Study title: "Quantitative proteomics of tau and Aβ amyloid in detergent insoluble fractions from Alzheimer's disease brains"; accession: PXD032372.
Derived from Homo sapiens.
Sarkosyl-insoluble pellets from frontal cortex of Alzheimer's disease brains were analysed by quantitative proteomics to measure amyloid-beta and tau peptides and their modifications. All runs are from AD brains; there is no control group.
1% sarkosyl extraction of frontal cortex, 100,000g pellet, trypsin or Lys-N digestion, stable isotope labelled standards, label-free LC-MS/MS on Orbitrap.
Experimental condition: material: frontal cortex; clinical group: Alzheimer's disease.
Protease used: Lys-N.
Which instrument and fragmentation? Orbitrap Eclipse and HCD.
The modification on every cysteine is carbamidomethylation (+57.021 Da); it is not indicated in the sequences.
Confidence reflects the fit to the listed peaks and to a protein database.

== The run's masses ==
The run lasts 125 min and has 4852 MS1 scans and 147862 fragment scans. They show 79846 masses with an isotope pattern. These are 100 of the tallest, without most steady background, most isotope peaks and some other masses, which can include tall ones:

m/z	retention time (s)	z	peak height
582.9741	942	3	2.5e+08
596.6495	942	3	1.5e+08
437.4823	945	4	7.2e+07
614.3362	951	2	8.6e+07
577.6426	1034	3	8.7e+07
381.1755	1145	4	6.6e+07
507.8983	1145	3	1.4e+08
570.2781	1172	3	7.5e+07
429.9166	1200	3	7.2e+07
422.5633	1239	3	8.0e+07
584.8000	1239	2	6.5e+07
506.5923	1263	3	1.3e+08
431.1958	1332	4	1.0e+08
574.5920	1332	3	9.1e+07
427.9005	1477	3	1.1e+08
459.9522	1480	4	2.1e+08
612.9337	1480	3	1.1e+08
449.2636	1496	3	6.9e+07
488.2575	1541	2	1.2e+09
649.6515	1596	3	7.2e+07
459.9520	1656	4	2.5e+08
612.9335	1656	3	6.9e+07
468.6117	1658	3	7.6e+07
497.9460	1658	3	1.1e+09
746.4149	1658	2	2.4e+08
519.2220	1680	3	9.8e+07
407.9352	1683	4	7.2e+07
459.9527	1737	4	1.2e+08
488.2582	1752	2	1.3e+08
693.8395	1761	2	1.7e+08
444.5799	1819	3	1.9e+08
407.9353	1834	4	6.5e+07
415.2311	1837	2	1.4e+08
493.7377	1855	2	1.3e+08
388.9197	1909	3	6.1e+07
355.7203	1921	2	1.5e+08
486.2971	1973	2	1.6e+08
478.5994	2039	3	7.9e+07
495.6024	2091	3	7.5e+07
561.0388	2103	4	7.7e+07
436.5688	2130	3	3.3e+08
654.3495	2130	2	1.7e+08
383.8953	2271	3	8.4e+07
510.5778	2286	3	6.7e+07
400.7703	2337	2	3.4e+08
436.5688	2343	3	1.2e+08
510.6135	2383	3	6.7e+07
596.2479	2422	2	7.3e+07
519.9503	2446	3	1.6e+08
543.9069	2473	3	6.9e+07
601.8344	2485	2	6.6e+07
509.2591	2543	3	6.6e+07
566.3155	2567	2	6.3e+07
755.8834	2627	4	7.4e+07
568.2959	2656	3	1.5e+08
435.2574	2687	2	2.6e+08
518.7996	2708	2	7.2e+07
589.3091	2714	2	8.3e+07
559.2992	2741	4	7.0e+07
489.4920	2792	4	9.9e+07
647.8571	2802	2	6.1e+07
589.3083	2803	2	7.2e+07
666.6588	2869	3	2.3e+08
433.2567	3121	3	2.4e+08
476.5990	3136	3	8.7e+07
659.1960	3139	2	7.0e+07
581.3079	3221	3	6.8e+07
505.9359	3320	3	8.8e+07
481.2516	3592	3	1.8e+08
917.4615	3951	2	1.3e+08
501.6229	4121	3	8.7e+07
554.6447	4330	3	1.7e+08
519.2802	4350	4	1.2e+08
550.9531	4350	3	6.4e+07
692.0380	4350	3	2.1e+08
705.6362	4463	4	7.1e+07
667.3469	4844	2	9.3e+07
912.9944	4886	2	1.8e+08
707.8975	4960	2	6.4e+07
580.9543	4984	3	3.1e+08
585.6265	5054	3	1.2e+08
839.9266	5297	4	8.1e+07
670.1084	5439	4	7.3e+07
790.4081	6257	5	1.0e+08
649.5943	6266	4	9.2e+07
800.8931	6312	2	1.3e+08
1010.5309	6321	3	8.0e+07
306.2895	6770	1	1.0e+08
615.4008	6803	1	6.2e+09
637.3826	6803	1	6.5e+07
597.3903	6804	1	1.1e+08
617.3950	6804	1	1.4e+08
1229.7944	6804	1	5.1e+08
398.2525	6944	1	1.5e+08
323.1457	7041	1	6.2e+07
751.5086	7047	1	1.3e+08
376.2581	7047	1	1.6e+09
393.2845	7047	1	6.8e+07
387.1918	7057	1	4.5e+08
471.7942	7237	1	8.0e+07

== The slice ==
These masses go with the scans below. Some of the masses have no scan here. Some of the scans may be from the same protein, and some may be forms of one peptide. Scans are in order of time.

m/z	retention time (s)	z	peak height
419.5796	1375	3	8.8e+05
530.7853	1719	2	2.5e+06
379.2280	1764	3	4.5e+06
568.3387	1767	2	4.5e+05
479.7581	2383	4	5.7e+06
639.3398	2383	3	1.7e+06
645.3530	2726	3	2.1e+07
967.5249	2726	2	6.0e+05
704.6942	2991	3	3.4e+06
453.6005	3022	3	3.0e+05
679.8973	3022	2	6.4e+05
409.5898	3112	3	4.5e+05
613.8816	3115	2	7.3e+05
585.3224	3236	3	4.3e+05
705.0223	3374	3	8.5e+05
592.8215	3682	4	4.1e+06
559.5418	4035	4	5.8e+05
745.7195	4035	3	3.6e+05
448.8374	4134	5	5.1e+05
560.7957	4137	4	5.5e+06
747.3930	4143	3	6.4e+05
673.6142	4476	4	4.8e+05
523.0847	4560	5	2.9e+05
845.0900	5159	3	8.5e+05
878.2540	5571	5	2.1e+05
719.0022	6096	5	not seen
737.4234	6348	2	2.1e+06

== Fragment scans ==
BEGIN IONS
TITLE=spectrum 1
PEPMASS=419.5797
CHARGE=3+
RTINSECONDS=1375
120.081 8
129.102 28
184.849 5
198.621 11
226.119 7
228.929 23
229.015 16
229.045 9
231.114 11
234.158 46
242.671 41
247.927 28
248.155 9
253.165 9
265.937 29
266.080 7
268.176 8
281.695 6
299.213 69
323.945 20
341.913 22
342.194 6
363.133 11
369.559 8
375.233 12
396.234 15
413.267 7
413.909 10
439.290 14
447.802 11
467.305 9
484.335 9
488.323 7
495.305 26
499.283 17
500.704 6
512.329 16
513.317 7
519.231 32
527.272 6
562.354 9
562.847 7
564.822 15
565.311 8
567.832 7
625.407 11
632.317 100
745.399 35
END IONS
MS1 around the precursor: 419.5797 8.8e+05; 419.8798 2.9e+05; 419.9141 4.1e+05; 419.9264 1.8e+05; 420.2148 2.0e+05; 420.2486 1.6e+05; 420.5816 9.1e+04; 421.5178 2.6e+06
Match: KRQVLIRPCS
Conf.: very high, 99%
Source protein: Small ribosomal subunit protein uS8 (RPS15A, P62244)
Fragment assignments:
198.621  b3-NH3++
248.155  b4-NH3++
266.080  y2
268.176  b2-NH3
363.133  y3
396.234  b3-NH3
413.267  b3
413.909  precursor-NH3+++
439.290  b7-NH3++
447.802  b7++
484.335  a4
495.305  b4-NH3
512.329  b4
519.231  y4
527.272  int(IRPC)
564.822  y9++
567.832  b9-NH3++
625.407  b5
632.317  y5
745.399  y6

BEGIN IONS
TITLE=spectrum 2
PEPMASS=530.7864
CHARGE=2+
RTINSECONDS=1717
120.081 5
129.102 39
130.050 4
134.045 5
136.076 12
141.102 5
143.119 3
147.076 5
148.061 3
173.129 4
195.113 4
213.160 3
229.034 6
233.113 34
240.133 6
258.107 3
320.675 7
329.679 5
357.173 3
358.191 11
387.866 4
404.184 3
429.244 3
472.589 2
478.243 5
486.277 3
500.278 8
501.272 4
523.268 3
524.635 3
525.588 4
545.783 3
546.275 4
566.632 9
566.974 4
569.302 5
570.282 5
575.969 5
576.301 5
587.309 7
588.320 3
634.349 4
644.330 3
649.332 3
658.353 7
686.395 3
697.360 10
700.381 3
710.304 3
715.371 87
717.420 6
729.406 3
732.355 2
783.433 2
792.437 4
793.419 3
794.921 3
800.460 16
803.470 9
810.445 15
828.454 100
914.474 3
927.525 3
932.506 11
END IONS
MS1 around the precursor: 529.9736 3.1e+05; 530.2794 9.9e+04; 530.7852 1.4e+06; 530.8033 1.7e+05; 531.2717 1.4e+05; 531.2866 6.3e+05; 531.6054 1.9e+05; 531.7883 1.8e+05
Match: KQTAASAGLVD
Conf.: very high, 99%
Source protein: Synapsin-2 (SYN2, Q92777)
Fragment assignments:
134.045  y1
213.160  int(LV)
233.113  y2
240.133  b2-NH3
320.675  b7-H2O++
329.679  b7++
358.191  b8++
429.244  b4
500.278  b5
569.302  b6-H2O
570.282  b6-NH3
587.309  b6
658.353  b7
697.360  b8-H2O
715.371  b8
800.460  a9
810.445  b9-H2O
828.454  b9
927.525  b10

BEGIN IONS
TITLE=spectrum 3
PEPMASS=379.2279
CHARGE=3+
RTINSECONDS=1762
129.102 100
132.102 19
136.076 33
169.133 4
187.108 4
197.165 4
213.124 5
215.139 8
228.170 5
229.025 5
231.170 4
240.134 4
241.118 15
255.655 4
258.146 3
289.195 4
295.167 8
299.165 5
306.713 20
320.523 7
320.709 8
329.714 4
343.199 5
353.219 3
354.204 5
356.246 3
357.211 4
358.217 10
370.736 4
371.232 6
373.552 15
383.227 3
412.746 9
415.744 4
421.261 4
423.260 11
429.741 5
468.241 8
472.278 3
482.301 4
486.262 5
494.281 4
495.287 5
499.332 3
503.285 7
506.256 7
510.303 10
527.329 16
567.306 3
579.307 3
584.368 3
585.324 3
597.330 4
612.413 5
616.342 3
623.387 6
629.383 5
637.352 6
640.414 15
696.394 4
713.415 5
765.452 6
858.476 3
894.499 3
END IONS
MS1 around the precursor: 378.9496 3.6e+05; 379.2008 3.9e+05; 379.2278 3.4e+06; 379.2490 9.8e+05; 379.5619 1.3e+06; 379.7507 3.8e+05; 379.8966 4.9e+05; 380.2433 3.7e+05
Match: KEIKDVKYL
Conf.: very high, 99%
Source protein: Cell adhesion molecule 2 (CADM2, Q8N3J6)
Fragment assignments:
132.102  y1
136.076  Y immonium
240.134  b2-H2O
241.118  b2-NH3
258.146  b2
295.167  y2
299.165  b5-NH3++
343.199  int(KDV)
353.219  b3-H2O
354.204  b3-NH3
357.211  b6++
371.232  b3
373.552  precursor-NH3+++
383.227  y6++
412.746  b7-NH3++
421.261  b7++
423.260  y3
482.301  b4-NH3
494.281  b8-NH3++
495.287  y8-H2O++
499.332  b4
597.330  b5-NH3
637.352  y5
696.394  b6-NH3
713.415  b6
765.452  y6

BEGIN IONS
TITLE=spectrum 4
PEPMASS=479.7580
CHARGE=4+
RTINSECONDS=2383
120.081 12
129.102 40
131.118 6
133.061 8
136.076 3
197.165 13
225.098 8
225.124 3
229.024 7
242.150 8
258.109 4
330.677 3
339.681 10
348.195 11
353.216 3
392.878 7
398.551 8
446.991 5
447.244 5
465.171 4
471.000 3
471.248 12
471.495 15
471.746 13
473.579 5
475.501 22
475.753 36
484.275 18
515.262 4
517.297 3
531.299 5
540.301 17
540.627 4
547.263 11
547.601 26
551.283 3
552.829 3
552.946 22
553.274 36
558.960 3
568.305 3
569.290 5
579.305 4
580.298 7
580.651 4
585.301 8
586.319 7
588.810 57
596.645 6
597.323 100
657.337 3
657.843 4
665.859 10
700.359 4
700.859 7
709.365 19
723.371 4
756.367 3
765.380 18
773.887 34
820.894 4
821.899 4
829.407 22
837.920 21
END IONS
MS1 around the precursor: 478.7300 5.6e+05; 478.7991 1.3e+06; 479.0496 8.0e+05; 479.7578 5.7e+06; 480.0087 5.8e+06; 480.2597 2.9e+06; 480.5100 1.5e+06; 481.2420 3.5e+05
Match: KIQESHPELRRVYFN
Conf.: very high, 99%
Source protein: Sideroflexin-1 (SFXN1, Q9H9B4)
Fragment assignments:
120.081  F immonium
133.061  y1
136.076  Y immonium
225.098  int(SH)
242.150  int(IQ)
258.109  int(QE)
353.216  b3-NH3
398.551  y9+++
475.501  precursor-NH3++++
475.753  precursor-NH3++++ 13C
484.275  y7++
558.960  y13+++
568.305  b5-H2O
569.290  b5-NH3
586.319  b5
588.810  y9-NH3++
596.645  y14+++
597.323  y9++
657.337  y10-NH3++
657.843  y10-NH3++ 13C
665.859  y10++
700.359  y11-H2O++
700.859  y11-NH3++
709.365  y11++
723.371  b6
765.380  y12-NH3++
773.887  y12++
829.407  y13-NH3++
837.920  y13++

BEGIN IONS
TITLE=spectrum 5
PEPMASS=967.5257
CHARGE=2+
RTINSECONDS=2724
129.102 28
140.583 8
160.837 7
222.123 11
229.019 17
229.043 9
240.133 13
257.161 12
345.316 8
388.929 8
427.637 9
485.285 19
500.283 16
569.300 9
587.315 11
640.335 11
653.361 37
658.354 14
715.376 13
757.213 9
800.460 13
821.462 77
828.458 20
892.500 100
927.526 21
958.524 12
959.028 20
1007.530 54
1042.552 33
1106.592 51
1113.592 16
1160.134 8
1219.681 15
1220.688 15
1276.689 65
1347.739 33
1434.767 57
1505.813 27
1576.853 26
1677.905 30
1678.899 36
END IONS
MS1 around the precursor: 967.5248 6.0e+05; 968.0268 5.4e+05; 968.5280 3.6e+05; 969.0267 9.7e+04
Relative to scan 2, this peptide measures about 873.48 Da heavier. Shared peaks include that scan's b5, b6, b7, b8, b9 and b10. Shifted by that mass: that scan's y1 to 1007.530 (y11 here), y2 to 1106.592 (y12 here).
Match: KQTAASAGLVDAPAPAPAAAR
Conf.: very high, 99%
Source protein: Synapsin-2 (SYN2, Q92777)
Fragment assignments:
240.133  b2-NH3
257.161  b2
485.285  y5
500.283  b5
569.300  b6-H2O
587.315  b6
640.335  b7-H2O
658.354  b7
715.376  b8
800.460  a9
821.462  y9
828.458  b9
892.500  y10
927.526  b10
958.524  precursor-H2O++
959.028  precursor-H2O++ 13C
1007.530  y11
1042.552  b11
1106.592  y12
1113.592  b12
1219.681  y13
1220.688  y13 13C
1276.689  y14
1347.739  y15
1434.767  y16
1505.813  y17
1576.853  y18
1677.905  y19
1678.899  y19 13C

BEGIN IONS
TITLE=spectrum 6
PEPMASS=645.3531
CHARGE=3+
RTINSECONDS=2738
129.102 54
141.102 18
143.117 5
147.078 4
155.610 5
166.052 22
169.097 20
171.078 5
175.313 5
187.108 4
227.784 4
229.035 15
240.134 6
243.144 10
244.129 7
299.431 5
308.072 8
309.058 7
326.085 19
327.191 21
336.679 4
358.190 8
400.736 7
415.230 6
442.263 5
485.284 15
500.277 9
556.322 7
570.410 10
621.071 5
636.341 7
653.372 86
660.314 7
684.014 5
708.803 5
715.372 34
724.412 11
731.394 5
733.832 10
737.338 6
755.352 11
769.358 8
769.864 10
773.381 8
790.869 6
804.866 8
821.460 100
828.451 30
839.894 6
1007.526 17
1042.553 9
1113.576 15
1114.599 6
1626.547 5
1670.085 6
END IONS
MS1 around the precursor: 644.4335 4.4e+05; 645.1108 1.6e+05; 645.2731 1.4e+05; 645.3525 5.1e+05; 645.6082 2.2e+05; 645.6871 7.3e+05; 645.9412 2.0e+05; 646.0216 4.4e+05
Same neutral mass as scan 5, at another charge and at about the same time. The peaks in common include scan 5's b5, b8, b9, b11, b12, y5, y9 and y11.
Match: KQTAASAGLVDAPAPAPAAAR
Conf.: very high, 99%
Source protein: Synapsin-2 (SYN2, Q92777)
Fragment assignments:
141.102  int(AP-CO)
169.097  int(AP)
240.134  b2-NH3
243.144  y5++
244.129  int(TAA)
327.191  y7++
358.190  b8++
485.284  y5
500.277  b5
556.322  y6
636.341  y7-NH3
653.372  y7
715.372  b8
724.412  y8
821.460  y9
828.451  b9
1007.526  y11
1042.553  b11
1113.576  b12

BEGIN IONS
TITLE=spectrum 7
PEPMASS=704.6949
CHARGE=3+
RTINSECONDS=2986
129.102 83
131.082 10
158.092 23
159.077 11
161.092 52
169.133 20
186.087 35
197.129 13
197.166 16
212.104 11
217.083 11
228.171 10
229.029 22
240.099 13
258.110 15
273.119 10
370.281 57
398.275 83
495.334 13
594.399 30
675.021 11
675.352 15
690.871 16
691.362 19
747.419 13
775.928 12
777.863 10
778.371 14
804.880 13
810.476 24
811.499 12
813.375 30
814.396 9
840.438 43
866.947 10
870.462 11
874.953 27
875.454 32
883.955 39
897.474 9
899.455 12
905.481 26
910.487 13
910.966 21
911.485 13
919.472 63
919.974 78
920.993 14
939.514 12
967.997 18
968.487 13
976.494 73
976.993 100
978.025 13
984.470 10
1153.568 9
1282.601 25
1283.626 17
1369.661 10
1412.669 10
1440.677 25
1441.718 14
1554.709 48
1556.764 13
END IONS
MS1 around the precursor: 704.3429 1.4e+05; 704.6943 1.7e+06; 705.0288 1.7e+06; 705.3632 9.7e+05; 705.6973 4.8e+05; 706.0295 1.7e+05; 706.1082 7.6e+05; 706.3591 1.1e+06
Match: KVGIPVTDENGNRLGESANAA
Conf.: very high, 99%
Source protein: Sideroflexin-1 (SFXN1, Q9H9B4)
Fragment assignments:
161.092  y2
228.171  b2
258.110  y3-NH3
273.119  int(SAN)
370.281  a4
398.275  b4
495.334  b5
594.399  b6
690.871  b13++
747.419  b14++
775.928  b15++
810.476  b8
840.438  b16++
874.953  b17-H2O++
875.454  b17-NH3++
883.955  b17++
910.966  b18-NH3++
919.472  b18++
919.974  b18++ 13C
939.514  b9
967.997  b19-NH3++
976.494  b19++
976.993  b19++ 13C

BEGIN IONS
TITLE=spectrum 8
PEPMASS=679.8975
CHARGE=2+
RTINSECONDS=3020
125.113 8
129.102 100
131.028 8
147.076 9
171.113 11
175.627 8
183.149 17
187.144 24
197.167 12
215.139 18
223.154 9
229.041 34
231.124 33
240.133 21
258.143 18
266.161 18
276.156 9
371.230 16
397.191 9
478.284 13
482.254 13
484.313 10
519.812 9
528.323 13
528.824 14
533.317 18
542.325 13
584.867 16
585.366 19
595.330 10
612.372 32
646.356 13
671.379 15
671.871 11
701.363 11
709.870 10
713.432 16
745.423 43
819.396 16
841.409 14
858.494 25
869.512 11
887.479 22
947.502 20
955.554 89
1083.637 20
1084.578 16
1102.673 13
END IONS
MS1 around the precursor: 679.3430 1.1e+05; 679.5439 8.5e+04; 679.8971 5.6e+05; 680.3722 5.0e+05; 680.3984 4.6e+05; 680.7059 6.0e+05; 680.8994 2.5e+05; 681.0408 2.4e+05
Match: KELIQKELTIGS
Conf.: very high, 99%
Source protein: Protein S100-A6 (S100A6, P06703)
Fragment assignments:
240.133  b2-H2O
258.143  b2
276.156  y3
371.230  b3
484.313  b4
533.317  b9-H2O++
542.325  b9++
612.372  b5
869.512  b7
1083.637  b9
Likely also present: KHLEINPDHPIVETLRQ (3+, m/z 680.37): y1 147.076, b2 266.161, y5 646.356, y6 745.423, b8 947.502, y8 955.554

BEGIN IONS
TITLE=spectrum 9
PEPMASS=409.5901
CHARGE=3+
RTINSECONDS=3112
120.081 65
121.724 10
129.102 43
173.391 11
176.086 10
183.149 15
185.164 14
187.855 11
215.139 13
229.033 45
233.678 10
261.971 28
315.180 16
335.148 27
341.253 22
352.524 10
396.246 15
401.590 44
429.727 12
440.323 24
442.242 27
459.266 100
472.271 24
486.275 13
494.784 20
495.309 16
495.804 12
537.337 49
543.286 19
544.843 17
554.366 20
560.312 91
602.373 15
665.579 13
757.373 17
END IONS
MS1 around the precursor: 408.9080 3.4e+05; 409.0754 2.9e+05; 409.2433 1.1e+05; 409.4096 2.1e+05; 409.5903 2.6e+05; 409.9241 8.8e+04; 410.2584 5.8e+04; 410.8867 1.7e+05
Match: KIVVNLTGRLN
Conf.: very high, 99%
Source protein: Small ribosomal subunit protein uS8 (RPS15A, P62244)
Fragment assignments:
341.253  b3
440.323  b4
442.242  y4-NH3
459.266  y4
537.337  b5-NH3
543.286  y5-NH3
554.366  b5
560.312  y5

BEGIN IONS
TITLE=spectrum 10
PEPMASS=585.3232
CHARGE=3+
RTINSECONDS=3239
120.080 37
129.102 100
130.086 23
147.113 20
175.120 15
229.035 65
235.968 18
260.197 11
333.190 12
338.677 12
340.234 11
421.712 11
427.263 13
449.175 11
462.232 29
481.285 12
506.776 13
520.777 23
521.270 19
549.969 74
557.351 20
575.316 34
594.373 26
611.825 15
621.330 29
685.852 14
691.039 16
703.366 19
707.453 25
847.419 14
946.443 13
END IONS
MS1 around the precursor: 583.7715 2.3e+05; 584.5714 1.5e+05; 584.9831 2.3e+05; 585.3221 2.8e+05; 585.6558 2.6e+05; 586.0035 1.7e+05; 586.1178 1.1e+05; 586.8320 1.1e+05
Match: PRNILLTNEQLESAR
Conf.: very high, 99%
Source protein: Sideroflexin-1 (SFXN1, Q9H9B4)
Fragment assignments:
175.120  y1
333.190  y3
462.232  y4
481.285  b4
575.316  y5
594.373  b5
703.366  y6
707.453  b6
946.443  y8

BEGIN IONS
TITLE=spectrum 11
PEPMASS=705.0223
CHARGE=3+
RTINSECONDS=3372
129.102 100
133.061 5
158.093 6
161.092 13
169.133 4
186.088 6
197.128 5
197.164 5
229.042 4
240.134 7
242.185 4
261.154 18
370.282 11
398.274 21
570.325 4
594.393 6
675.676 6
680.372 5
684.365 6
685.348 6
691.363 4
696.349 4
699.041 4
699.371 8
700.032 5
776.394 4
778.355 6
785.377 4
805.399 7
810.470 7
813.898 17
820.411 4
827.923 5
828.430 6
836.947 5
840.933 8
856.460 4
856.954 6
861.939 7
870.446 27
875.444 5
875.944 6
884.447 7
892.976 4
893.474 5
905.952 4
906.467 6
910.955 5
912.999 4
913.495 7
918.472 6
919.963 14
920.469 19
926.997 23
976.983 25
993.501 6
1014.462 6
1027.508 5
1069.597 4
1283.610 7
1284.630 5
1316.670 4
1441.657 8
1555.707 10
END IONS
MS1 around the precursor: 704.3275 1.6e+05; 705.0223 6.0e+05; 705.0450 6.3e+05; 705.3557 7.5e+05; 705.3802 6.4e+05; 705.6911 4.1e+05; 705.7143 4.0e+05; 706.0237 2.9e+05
Compared with scan 7, this peptide measures about 0.98 Da heavier. Shared peaks include that scan's b4, b6, b8 and y2. Shifted by that mass, divided by the ion's charge: that scan's b13++ to 691.363, b16++ to 840.933, b17++ to 884.447, b18++ to 919.963, b19++ to 976.983.
Match: KVGIPVTDEN[Deamidated]GNRLGESANAA
Conf.: moderate, 75%
Other candidates: KVGIPVTDENGN[Deamidated]RLGESANAA, very low, 10%
The peaks do not settle the modification site.
Source protein: Sideroflexin-1 (SFXN1, Q9H9B4)
Fragment assignments, taking the likeliest candidate:
161.092  y2
370.282  a4
398.274  b4
594.393  b6
691.363  b13++
810.470  b8
840.933  b16++
870.446  y9-H2O
875.444  b17-H2O++
875.944  b17-NH3++
884.447  b17++
910.955  b18-H2O++
919.963  b18++
920.469  b18++ 13C
976.983  b19++

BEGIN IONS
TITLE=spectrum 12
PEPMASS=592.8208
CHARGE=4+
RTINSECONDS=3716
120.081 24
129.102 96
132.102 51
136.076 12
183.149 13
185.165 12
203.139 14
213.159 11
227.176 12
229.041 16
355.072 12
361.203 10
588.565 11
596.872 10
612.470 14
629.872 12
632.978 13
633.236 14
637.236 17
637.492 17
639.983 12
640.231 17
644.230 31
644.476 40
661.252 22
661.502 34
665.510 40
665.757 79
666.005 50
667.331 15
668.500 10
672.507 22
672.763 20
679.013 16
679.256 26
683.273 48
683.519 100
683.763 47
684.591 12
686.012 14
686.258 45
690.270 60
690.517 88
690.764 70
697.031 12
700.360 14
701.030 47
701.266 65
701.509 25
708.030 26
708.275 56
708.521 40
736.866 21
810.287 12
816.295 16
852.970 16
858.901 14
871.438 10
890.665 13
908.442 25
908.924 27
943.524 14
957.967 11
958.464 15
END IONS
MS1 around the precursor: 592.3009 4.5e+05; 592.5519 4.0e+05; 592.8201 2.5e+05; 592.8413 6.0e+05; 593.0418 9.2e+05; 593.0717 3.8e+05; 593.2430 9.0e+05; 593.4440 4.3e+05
Match: KVLLVVDEPHADWAKCFRGK
Conf.: high, 90%
Source protein: Synapsin-2 (SYN2, Q92777)
Fragment assignments:
120.081  F immonium
129.102  y1-H2O
588.565  precursor-NH3++++
667.331  y5
736.866  y12++
858.901  y14++
908.442  y15++
957.967  y16++
958.464  y16++ 13C

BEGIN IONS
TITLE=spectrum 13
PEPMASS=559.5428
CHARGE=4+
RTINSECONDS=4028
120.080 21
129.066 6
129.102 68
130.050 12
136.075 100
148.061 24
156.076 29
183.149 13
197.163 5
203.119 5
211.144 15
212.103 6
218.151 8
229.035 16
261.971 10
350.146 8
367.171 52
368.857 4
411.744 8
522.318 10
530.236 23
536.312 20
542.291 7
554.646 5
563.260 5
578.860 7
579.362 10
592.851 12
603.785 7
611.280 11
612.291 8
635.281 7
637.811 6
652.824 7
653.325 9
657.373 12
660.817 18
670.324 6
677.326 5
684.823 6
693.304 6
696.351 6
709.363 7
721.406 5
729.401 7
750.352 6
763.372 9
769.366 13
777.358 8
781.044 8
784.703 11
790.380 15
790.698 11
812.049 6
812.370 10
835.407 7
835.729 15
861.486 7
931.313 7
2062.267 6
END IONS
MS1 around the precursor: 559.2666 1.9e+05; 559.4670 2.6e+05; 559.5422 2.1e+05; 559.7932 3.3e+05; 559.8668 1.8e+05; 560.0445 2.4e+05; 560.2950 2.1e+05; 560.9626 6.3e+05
Match: KTLGGEKFPLIEQTYYPNH
Conf.: very high, 99%
Source protein: Synapsin-2 (SYN2, Q92777)
Fragment assignments:
120.080  F immonium
136.075  Y immonium
156.076  y1
350.146  y3-NH3
367.171  y3
530.236  y4
536.312  b10++
592.851  b11++
657.373  b12++
693.304  y5
721.406  b13++
861.486  b8

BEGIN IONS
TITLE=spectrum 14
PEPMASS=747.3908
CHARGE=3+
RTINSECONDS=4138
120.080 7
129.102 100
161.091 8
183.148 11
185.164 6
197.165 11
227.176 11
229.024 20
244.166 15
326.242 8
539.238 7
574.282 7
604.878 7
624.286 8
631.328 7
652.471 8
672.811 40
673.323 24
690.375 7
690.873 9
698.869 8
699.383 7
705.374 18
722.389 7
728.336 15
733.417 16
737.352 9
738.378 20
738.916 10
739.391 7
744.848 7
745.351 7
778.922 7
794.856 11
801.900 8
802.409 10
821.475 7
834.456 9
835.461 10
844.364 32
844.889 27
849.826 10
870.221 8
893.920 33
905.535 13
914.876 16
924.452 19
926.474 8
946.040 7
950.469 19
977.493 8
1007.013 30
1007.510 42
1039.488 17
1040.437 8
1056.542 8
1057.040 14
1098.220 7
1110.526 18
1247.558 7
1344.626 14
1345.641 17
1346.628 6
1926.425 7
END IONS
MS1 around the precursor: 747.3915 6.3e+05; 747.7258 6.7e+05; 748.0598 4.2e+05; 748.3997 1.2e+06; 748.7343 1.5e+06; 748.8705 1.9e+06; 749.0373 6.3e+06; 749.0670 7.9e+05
Relative to scan 12, the neutral mass is about 128.10 Da lighter. Shifted by that mass, divided by the ion's charge: scan 12's y5 to 539.238 (y4 here), y12++ to 672.811 (y11++ here), y14++ to 794.856 (y13++ here), y16++ to 893.920 (y15++ here).
Match: KVLLVVDEPHADWAKCFRG
Conf.: very high, 99%
Source protein: Synapsin-2 (SYN2, Q92777)
Fragment assignments:
120.080  F immonium
326.242  int(VLL)
539.238  y4
624.286  y10++
652.471  b6
672.811  y11++
728.336  y12-H2O++
737.352  y12++
738.378  y6
778.922  b14-NH3++
794.856  y13++
893.920  y15++
924.452  y7
950.469  y16++
1007.013  y17++
1007.510  y17++ 13C
1039.488  y8
1056.542  y18++
1057.040  y18++ 13C
1110.526  y9
1247.558  y10
1344.626  y11
1345.641  y11 13C

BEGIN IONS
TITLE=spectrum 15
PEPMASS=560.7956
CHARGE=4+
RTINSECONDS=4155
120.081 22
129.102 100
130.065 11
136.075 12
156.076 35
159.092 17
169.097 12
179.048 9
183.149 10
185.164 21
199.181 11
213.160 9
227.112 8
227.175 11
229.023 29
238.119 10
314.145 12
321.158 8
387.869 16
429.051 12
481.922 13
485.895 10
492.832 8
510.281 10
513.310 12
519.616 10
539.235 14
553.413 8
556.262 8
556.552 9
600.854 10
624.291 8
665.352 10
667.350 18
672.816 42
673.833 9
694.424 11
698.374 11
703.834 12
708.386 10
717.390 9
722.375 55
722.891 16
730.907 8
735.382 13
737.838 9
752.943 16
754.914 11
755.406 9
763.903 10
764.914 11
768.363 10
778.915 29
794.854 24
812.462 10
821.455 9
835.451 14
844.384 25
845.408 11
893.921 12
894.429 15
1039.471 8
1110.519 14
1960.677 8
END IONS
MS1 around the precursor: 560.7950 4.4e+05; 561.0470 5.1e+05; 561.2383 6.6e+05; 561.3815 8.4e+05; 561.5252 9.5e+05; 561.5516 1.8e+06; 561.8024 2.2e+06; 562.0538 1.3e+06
The same neutral mass as scan 14, in a different charge state and at about the same time. The peaks in common include scan 14's y4, y8, y9, y10++, y11++, y13++ and y15++.
Match: KVLLVVDEPHADWAKCFRG
Conf.: very high, 99%
Source protein: Synapsin-2 (SYN2, Q92777)
Fragment assignments:
120.081  F immonium
159.092  W immonium
539.235  y4
553.413  b5
624.291  y10++
672.816  y11++
722.375  b18+++
778.915  b14-NH3++
794.854  y13++
844.384  y14++
893.921  y15++
894.429  y15++ 13C
1039.471  y8
1110.519  y9

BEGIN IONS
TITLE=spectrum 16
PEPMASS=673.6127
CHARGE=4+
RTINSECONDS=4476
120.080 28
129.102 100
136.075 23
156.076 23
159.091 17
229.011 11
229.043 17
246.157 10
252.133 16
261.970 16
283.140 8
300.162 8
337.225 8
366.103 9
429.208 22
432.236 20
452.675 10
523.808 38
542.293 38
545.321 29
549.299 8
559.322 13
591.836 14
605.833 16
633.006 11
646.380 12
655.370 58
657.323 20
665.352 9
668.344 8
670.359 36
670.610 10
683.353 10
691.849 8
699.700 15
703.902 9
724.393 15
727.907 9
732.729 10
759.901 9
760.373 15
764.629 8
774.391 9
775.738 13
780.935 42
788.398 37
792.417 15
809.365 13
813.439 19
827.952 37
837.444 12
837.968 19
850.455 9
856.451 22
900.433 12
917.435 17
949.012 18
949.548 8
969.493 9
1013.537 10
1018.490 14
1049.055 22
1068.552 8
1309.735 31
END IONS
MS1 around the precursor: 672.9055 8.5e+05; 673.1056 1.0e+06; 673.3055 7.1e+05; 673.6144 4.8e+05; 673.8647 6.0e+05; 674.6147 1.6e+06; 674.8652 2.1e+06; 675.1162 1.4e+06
Match: KIVHDYRQGIVPPGLTENELWRA
Conf.: very high, 99%
Source protein: Sideroflexin-1 (SFXN1, Q9H9B4)
Fragment assignments:
136.075  Y immonium
159.091  W immonium
246.157  y2
252.133  int(PPG)
432.236  y3
545.321  y4
549.299  b9++
605.833  b10++
646.380  b11-H2O++
655.370  b11++
657.323  y5-NH3
683.353  y12-NH3++
691.849  y12++
703.902  b12++
780.935  b14++
788.398  y6
900.433  y7-NH3
917.435  y7
1018.490  y8
1309.735  b11

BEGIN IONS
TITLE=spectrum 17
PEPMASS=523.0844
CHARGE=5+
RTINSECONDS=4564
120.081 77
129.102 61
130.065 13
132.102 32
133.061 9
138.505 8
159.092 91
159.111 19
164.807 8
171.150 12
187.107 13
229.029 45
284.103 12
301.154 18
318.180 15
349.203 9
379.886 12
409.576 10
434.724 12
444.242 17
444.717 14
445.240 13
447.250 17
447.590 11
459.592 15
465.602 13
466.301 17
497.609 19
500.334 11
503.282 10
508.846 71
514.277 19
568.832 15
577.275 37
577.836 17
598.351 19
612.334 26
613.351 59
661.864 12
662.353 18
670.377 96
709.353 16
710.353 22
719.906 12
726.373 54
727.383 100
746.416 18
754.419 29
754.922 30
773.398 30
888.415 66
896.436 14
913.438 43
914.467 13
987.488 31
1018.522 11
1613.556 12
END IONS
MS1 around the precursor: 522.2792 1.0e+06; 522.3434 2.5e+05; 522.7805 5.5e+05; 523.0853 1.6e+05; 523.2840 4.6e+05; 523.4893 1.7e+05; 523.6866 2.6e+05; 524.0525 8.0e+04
Match: unassigned

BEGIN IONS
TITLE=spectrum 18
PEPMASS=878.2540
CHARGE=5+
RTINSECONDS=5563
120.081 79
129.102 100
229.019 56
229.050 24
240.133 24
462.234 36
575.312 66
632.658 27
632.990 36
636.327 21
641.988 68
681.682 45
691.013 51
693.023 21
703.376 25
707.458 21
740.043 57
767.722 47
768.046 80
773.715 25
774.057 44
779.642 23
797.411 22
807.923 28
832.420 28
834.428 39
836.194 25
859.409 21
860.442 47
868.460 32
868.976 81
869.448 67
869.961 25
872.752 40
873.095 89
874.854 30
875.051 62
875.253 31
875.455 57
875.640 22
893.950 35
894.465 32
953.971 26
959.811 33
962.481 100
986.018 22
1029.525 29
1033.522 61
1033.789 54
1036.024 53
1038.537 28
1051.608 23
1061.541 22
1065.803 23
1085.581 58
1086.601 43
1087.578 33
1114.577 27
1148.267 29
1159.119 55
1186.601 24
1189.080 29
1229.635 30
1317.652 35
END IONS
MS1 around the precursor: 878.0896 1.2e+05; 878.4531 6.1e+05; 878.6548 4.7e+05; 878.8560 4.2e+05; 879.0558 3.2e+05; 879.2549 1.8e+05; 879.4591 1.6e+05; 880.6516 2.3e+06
Relative to scan 10, this peptide measures about 2633.29 Da heavier. The peaks in common include scan 10's y4, y5 and y6.
Match: KEPRWDQSTFIGRANHFFTVTDPRNILLTNEQLESAR
Conf.: high, 90%
Source protein: Sideroflexin-1 (SFXN1, Q9H9B4)
Fragment assignments:
120.081  F immonium
240.133  b2-H2O
462.234  y4
575.312  y5
641.988  b16+++
691.013  b17+++
703.376  y6
707.458  int(PRNILL)
740.043  b18+++
773.715  b19+++
832.420  y7
868.460  y15-H2O++
868.976  y15-NH3++
874.854  precursor-NH3^5
875.051  precursor-NH3^5 13C
875.253  precursor-NH3^5 13C2
875.455  precursor-NH3^5 13C3
893.950  b15++
953.971  b16-NH3++
962.481  b16++
1036.024  b17++
1085.581  y19++
1159.119  y20++
1317.652  b22++

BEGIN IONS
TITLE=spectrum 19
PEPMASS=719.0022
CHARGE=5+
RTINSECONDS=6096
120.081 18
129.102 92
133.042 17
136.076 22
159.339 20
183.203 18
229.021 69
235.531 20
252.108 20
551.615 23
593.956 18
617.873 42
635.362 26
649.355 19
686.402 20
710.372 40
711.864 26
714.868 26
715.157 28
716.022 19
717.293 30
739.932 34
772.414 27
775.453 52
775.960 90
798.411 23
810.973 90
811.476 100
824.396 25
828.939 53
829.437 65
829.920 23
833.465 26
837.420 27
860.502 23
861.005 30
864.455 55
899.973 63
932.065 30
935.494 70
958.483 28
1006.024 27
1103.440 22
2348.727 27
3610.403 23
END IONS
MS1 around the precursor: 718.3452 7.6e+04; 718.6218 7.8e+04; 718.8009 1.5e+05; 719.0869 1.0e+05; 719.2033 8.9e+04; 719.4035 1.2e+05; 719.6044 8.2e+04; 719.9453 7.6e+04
Match: KHVSPLIGRFVPFAAVAAANCINIPLMRQREL at M+2
Conf.: high, 90%
Source protein: Sideroflexin-1 (SFXN1, Q9H9B4)
Fragment assignments:
120.081  F immonium
133.042  C(cam) immonium
617.873  b11++
635.362  y10++
739.932  b13++
775.453  b14++
775.960  b14++ 13C
810.973  b15++
811.476  b15++ 13C
828.939  y13++
829.437  y13++ 13C
860.502  b16++
861.005  b16++ 13C
864.455  y14++
899.973  y15++
935.494  y16++

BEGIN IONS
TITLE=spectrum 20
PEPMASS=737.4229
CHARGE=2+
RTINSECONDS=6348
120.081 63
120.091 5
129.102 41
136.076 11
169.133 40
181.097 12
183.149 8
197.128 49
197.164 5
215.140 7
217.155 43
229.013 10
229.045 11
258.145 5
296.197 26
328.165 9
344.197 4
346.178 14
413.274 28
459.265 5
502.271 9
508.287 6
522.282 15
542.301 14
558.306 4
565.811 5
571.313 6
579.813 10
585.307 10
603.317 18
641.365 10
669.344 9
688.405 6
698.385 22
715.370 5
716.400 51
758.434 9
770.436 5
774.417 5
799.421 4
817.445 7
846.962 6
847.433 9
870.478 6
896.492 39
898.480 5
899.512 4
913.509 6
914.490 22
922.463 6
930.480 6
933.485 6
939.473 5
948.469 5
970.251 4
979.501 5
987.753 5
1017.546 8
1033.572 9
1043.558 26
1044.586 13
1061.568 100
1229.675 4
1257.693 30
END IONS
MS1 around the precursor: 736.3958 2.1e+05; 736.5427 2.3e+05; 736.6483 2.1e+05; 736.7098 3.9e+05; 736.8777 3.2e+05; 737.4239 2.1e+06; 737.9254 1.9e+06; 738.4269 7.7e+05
Match: KEMLTLPTFPVVV
Conf.: very high, 99%
Source protein: Synapsin-2 (SYN2, Q92777)
Fragment assignments:
120.081  F immonium
169.133  int(PV-CO)
197.128  int(PV)
215.140  int(LT)
217.155  y2
258.145  b2
296.197  int(PVV)
344.197  int(FPV)
346.178  int(MLT)
413.274  y4
459.265  int(MLTL)
502.271  b4
522.282  b9-H2O++
579.813  b10++
585.307  b5-H2O
603.317  b5
641.365  int(PTFPVV)
688.405  a6
698.385  b6-H2O
716.400  b6
758.434  y7
896.492  b8-H2O
914.490  b8
1033.572  a9
1043.558  b9-H2O
1061.568  b9
1257.693  b11

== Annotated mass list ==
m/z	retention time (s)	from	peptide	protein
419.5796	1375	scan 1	KRQVLIRPCS	RPS15A
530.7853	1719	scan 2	KQTAASAGLVD	SYN2
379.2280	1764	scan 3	KEIKDVKYL	CADM2
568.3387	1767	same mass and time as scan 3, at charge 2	KEIKDVKYL	CADM2
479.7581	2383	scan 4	KIQESHPELRRVYFN	SFXN1
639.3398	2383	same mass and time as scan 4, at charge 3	KIQESHPELRRVYFN	SFXN1
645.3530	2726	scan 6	KQTAASAGLVDAPAPAPAAAR	SYN2
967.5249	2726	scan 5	KQTAASAGLVDAPAPAPAAAR	SYN2
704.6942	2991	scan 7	KVGIPVTDENGNRLGESANAA	SFXN1
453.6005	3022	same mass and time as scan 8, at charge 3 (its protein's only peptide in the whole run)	KELIQKELTIGS	S100A6 (rests on one peptide)
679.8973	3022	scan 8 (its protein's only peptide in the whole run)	KELIQKELTIGS	S100A6 (rests on one peptide)
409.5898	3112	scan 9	KIVVNLTGRLN	RPS15A
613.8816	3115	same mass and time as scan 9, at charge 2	KIVVNLTGRLN	RPS15A
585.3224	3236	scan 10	PRNILLTNEQLESAR	SFXN1
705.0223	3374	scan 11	KVGIPVTDEN[Deamidated]GNRLGESANAA (site uncertain)	SFXN1
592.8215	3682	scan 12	KVLLVVDEPHADWAKCFRGK	SYN2
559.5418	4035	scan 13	KTLGGEKFPLIEQTYYPNH	SYN2
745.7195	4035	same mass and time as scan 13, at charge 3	KTLGGEKFPLIEQTYYPNH	SYN2
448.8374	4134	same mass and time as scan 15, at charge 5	KVLLVVDEPHADWAKCFRG	SYN2
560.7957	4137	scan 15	KVLLVVDEPHADWAKCFRG	SYN2
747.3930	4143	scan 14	KVLLVVDEPHADWAKCFRG	SYN2
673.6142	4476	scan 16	KIVHDYRQGIVPPGLTENELWRA	SFXN1
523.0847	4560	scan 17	unknown	-
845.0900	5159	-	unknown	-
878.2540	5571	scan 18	KEPRWDQSTFIGRANHFFTVTDPRNILLTNEQLESAR	SFXN1
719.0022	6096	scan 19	KHVSPLIGRFVPFAAVAAANCINIPLMRQREL at M+2	SFXN1
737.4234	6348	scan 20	KEMLTLPTFPVVV	SYN2

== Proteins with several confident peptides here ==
- Scans 1 and 9: 2 peptides of Small ribosomal subunit protein uS8 (RPS15A, P62244). These scans cover residues 22-31 and 60-70 of its 130 residues.
- Scans 2, 5, 6, 12, 13, 14, 15 and 20: 6 peptides of Synapsin-2 (SYN2, Q92777). These scans cover residues 91-111, 114-133 and 237-268 of its 582 residues.
- Scans 4, 7, 10, 11, 16, 18 and 19: 6 peptides of Sideroflexin-1 (SFXN1, Q9H9B4). These scans cover residues 12-71, 170-222 and 305-319 of its 322 residues.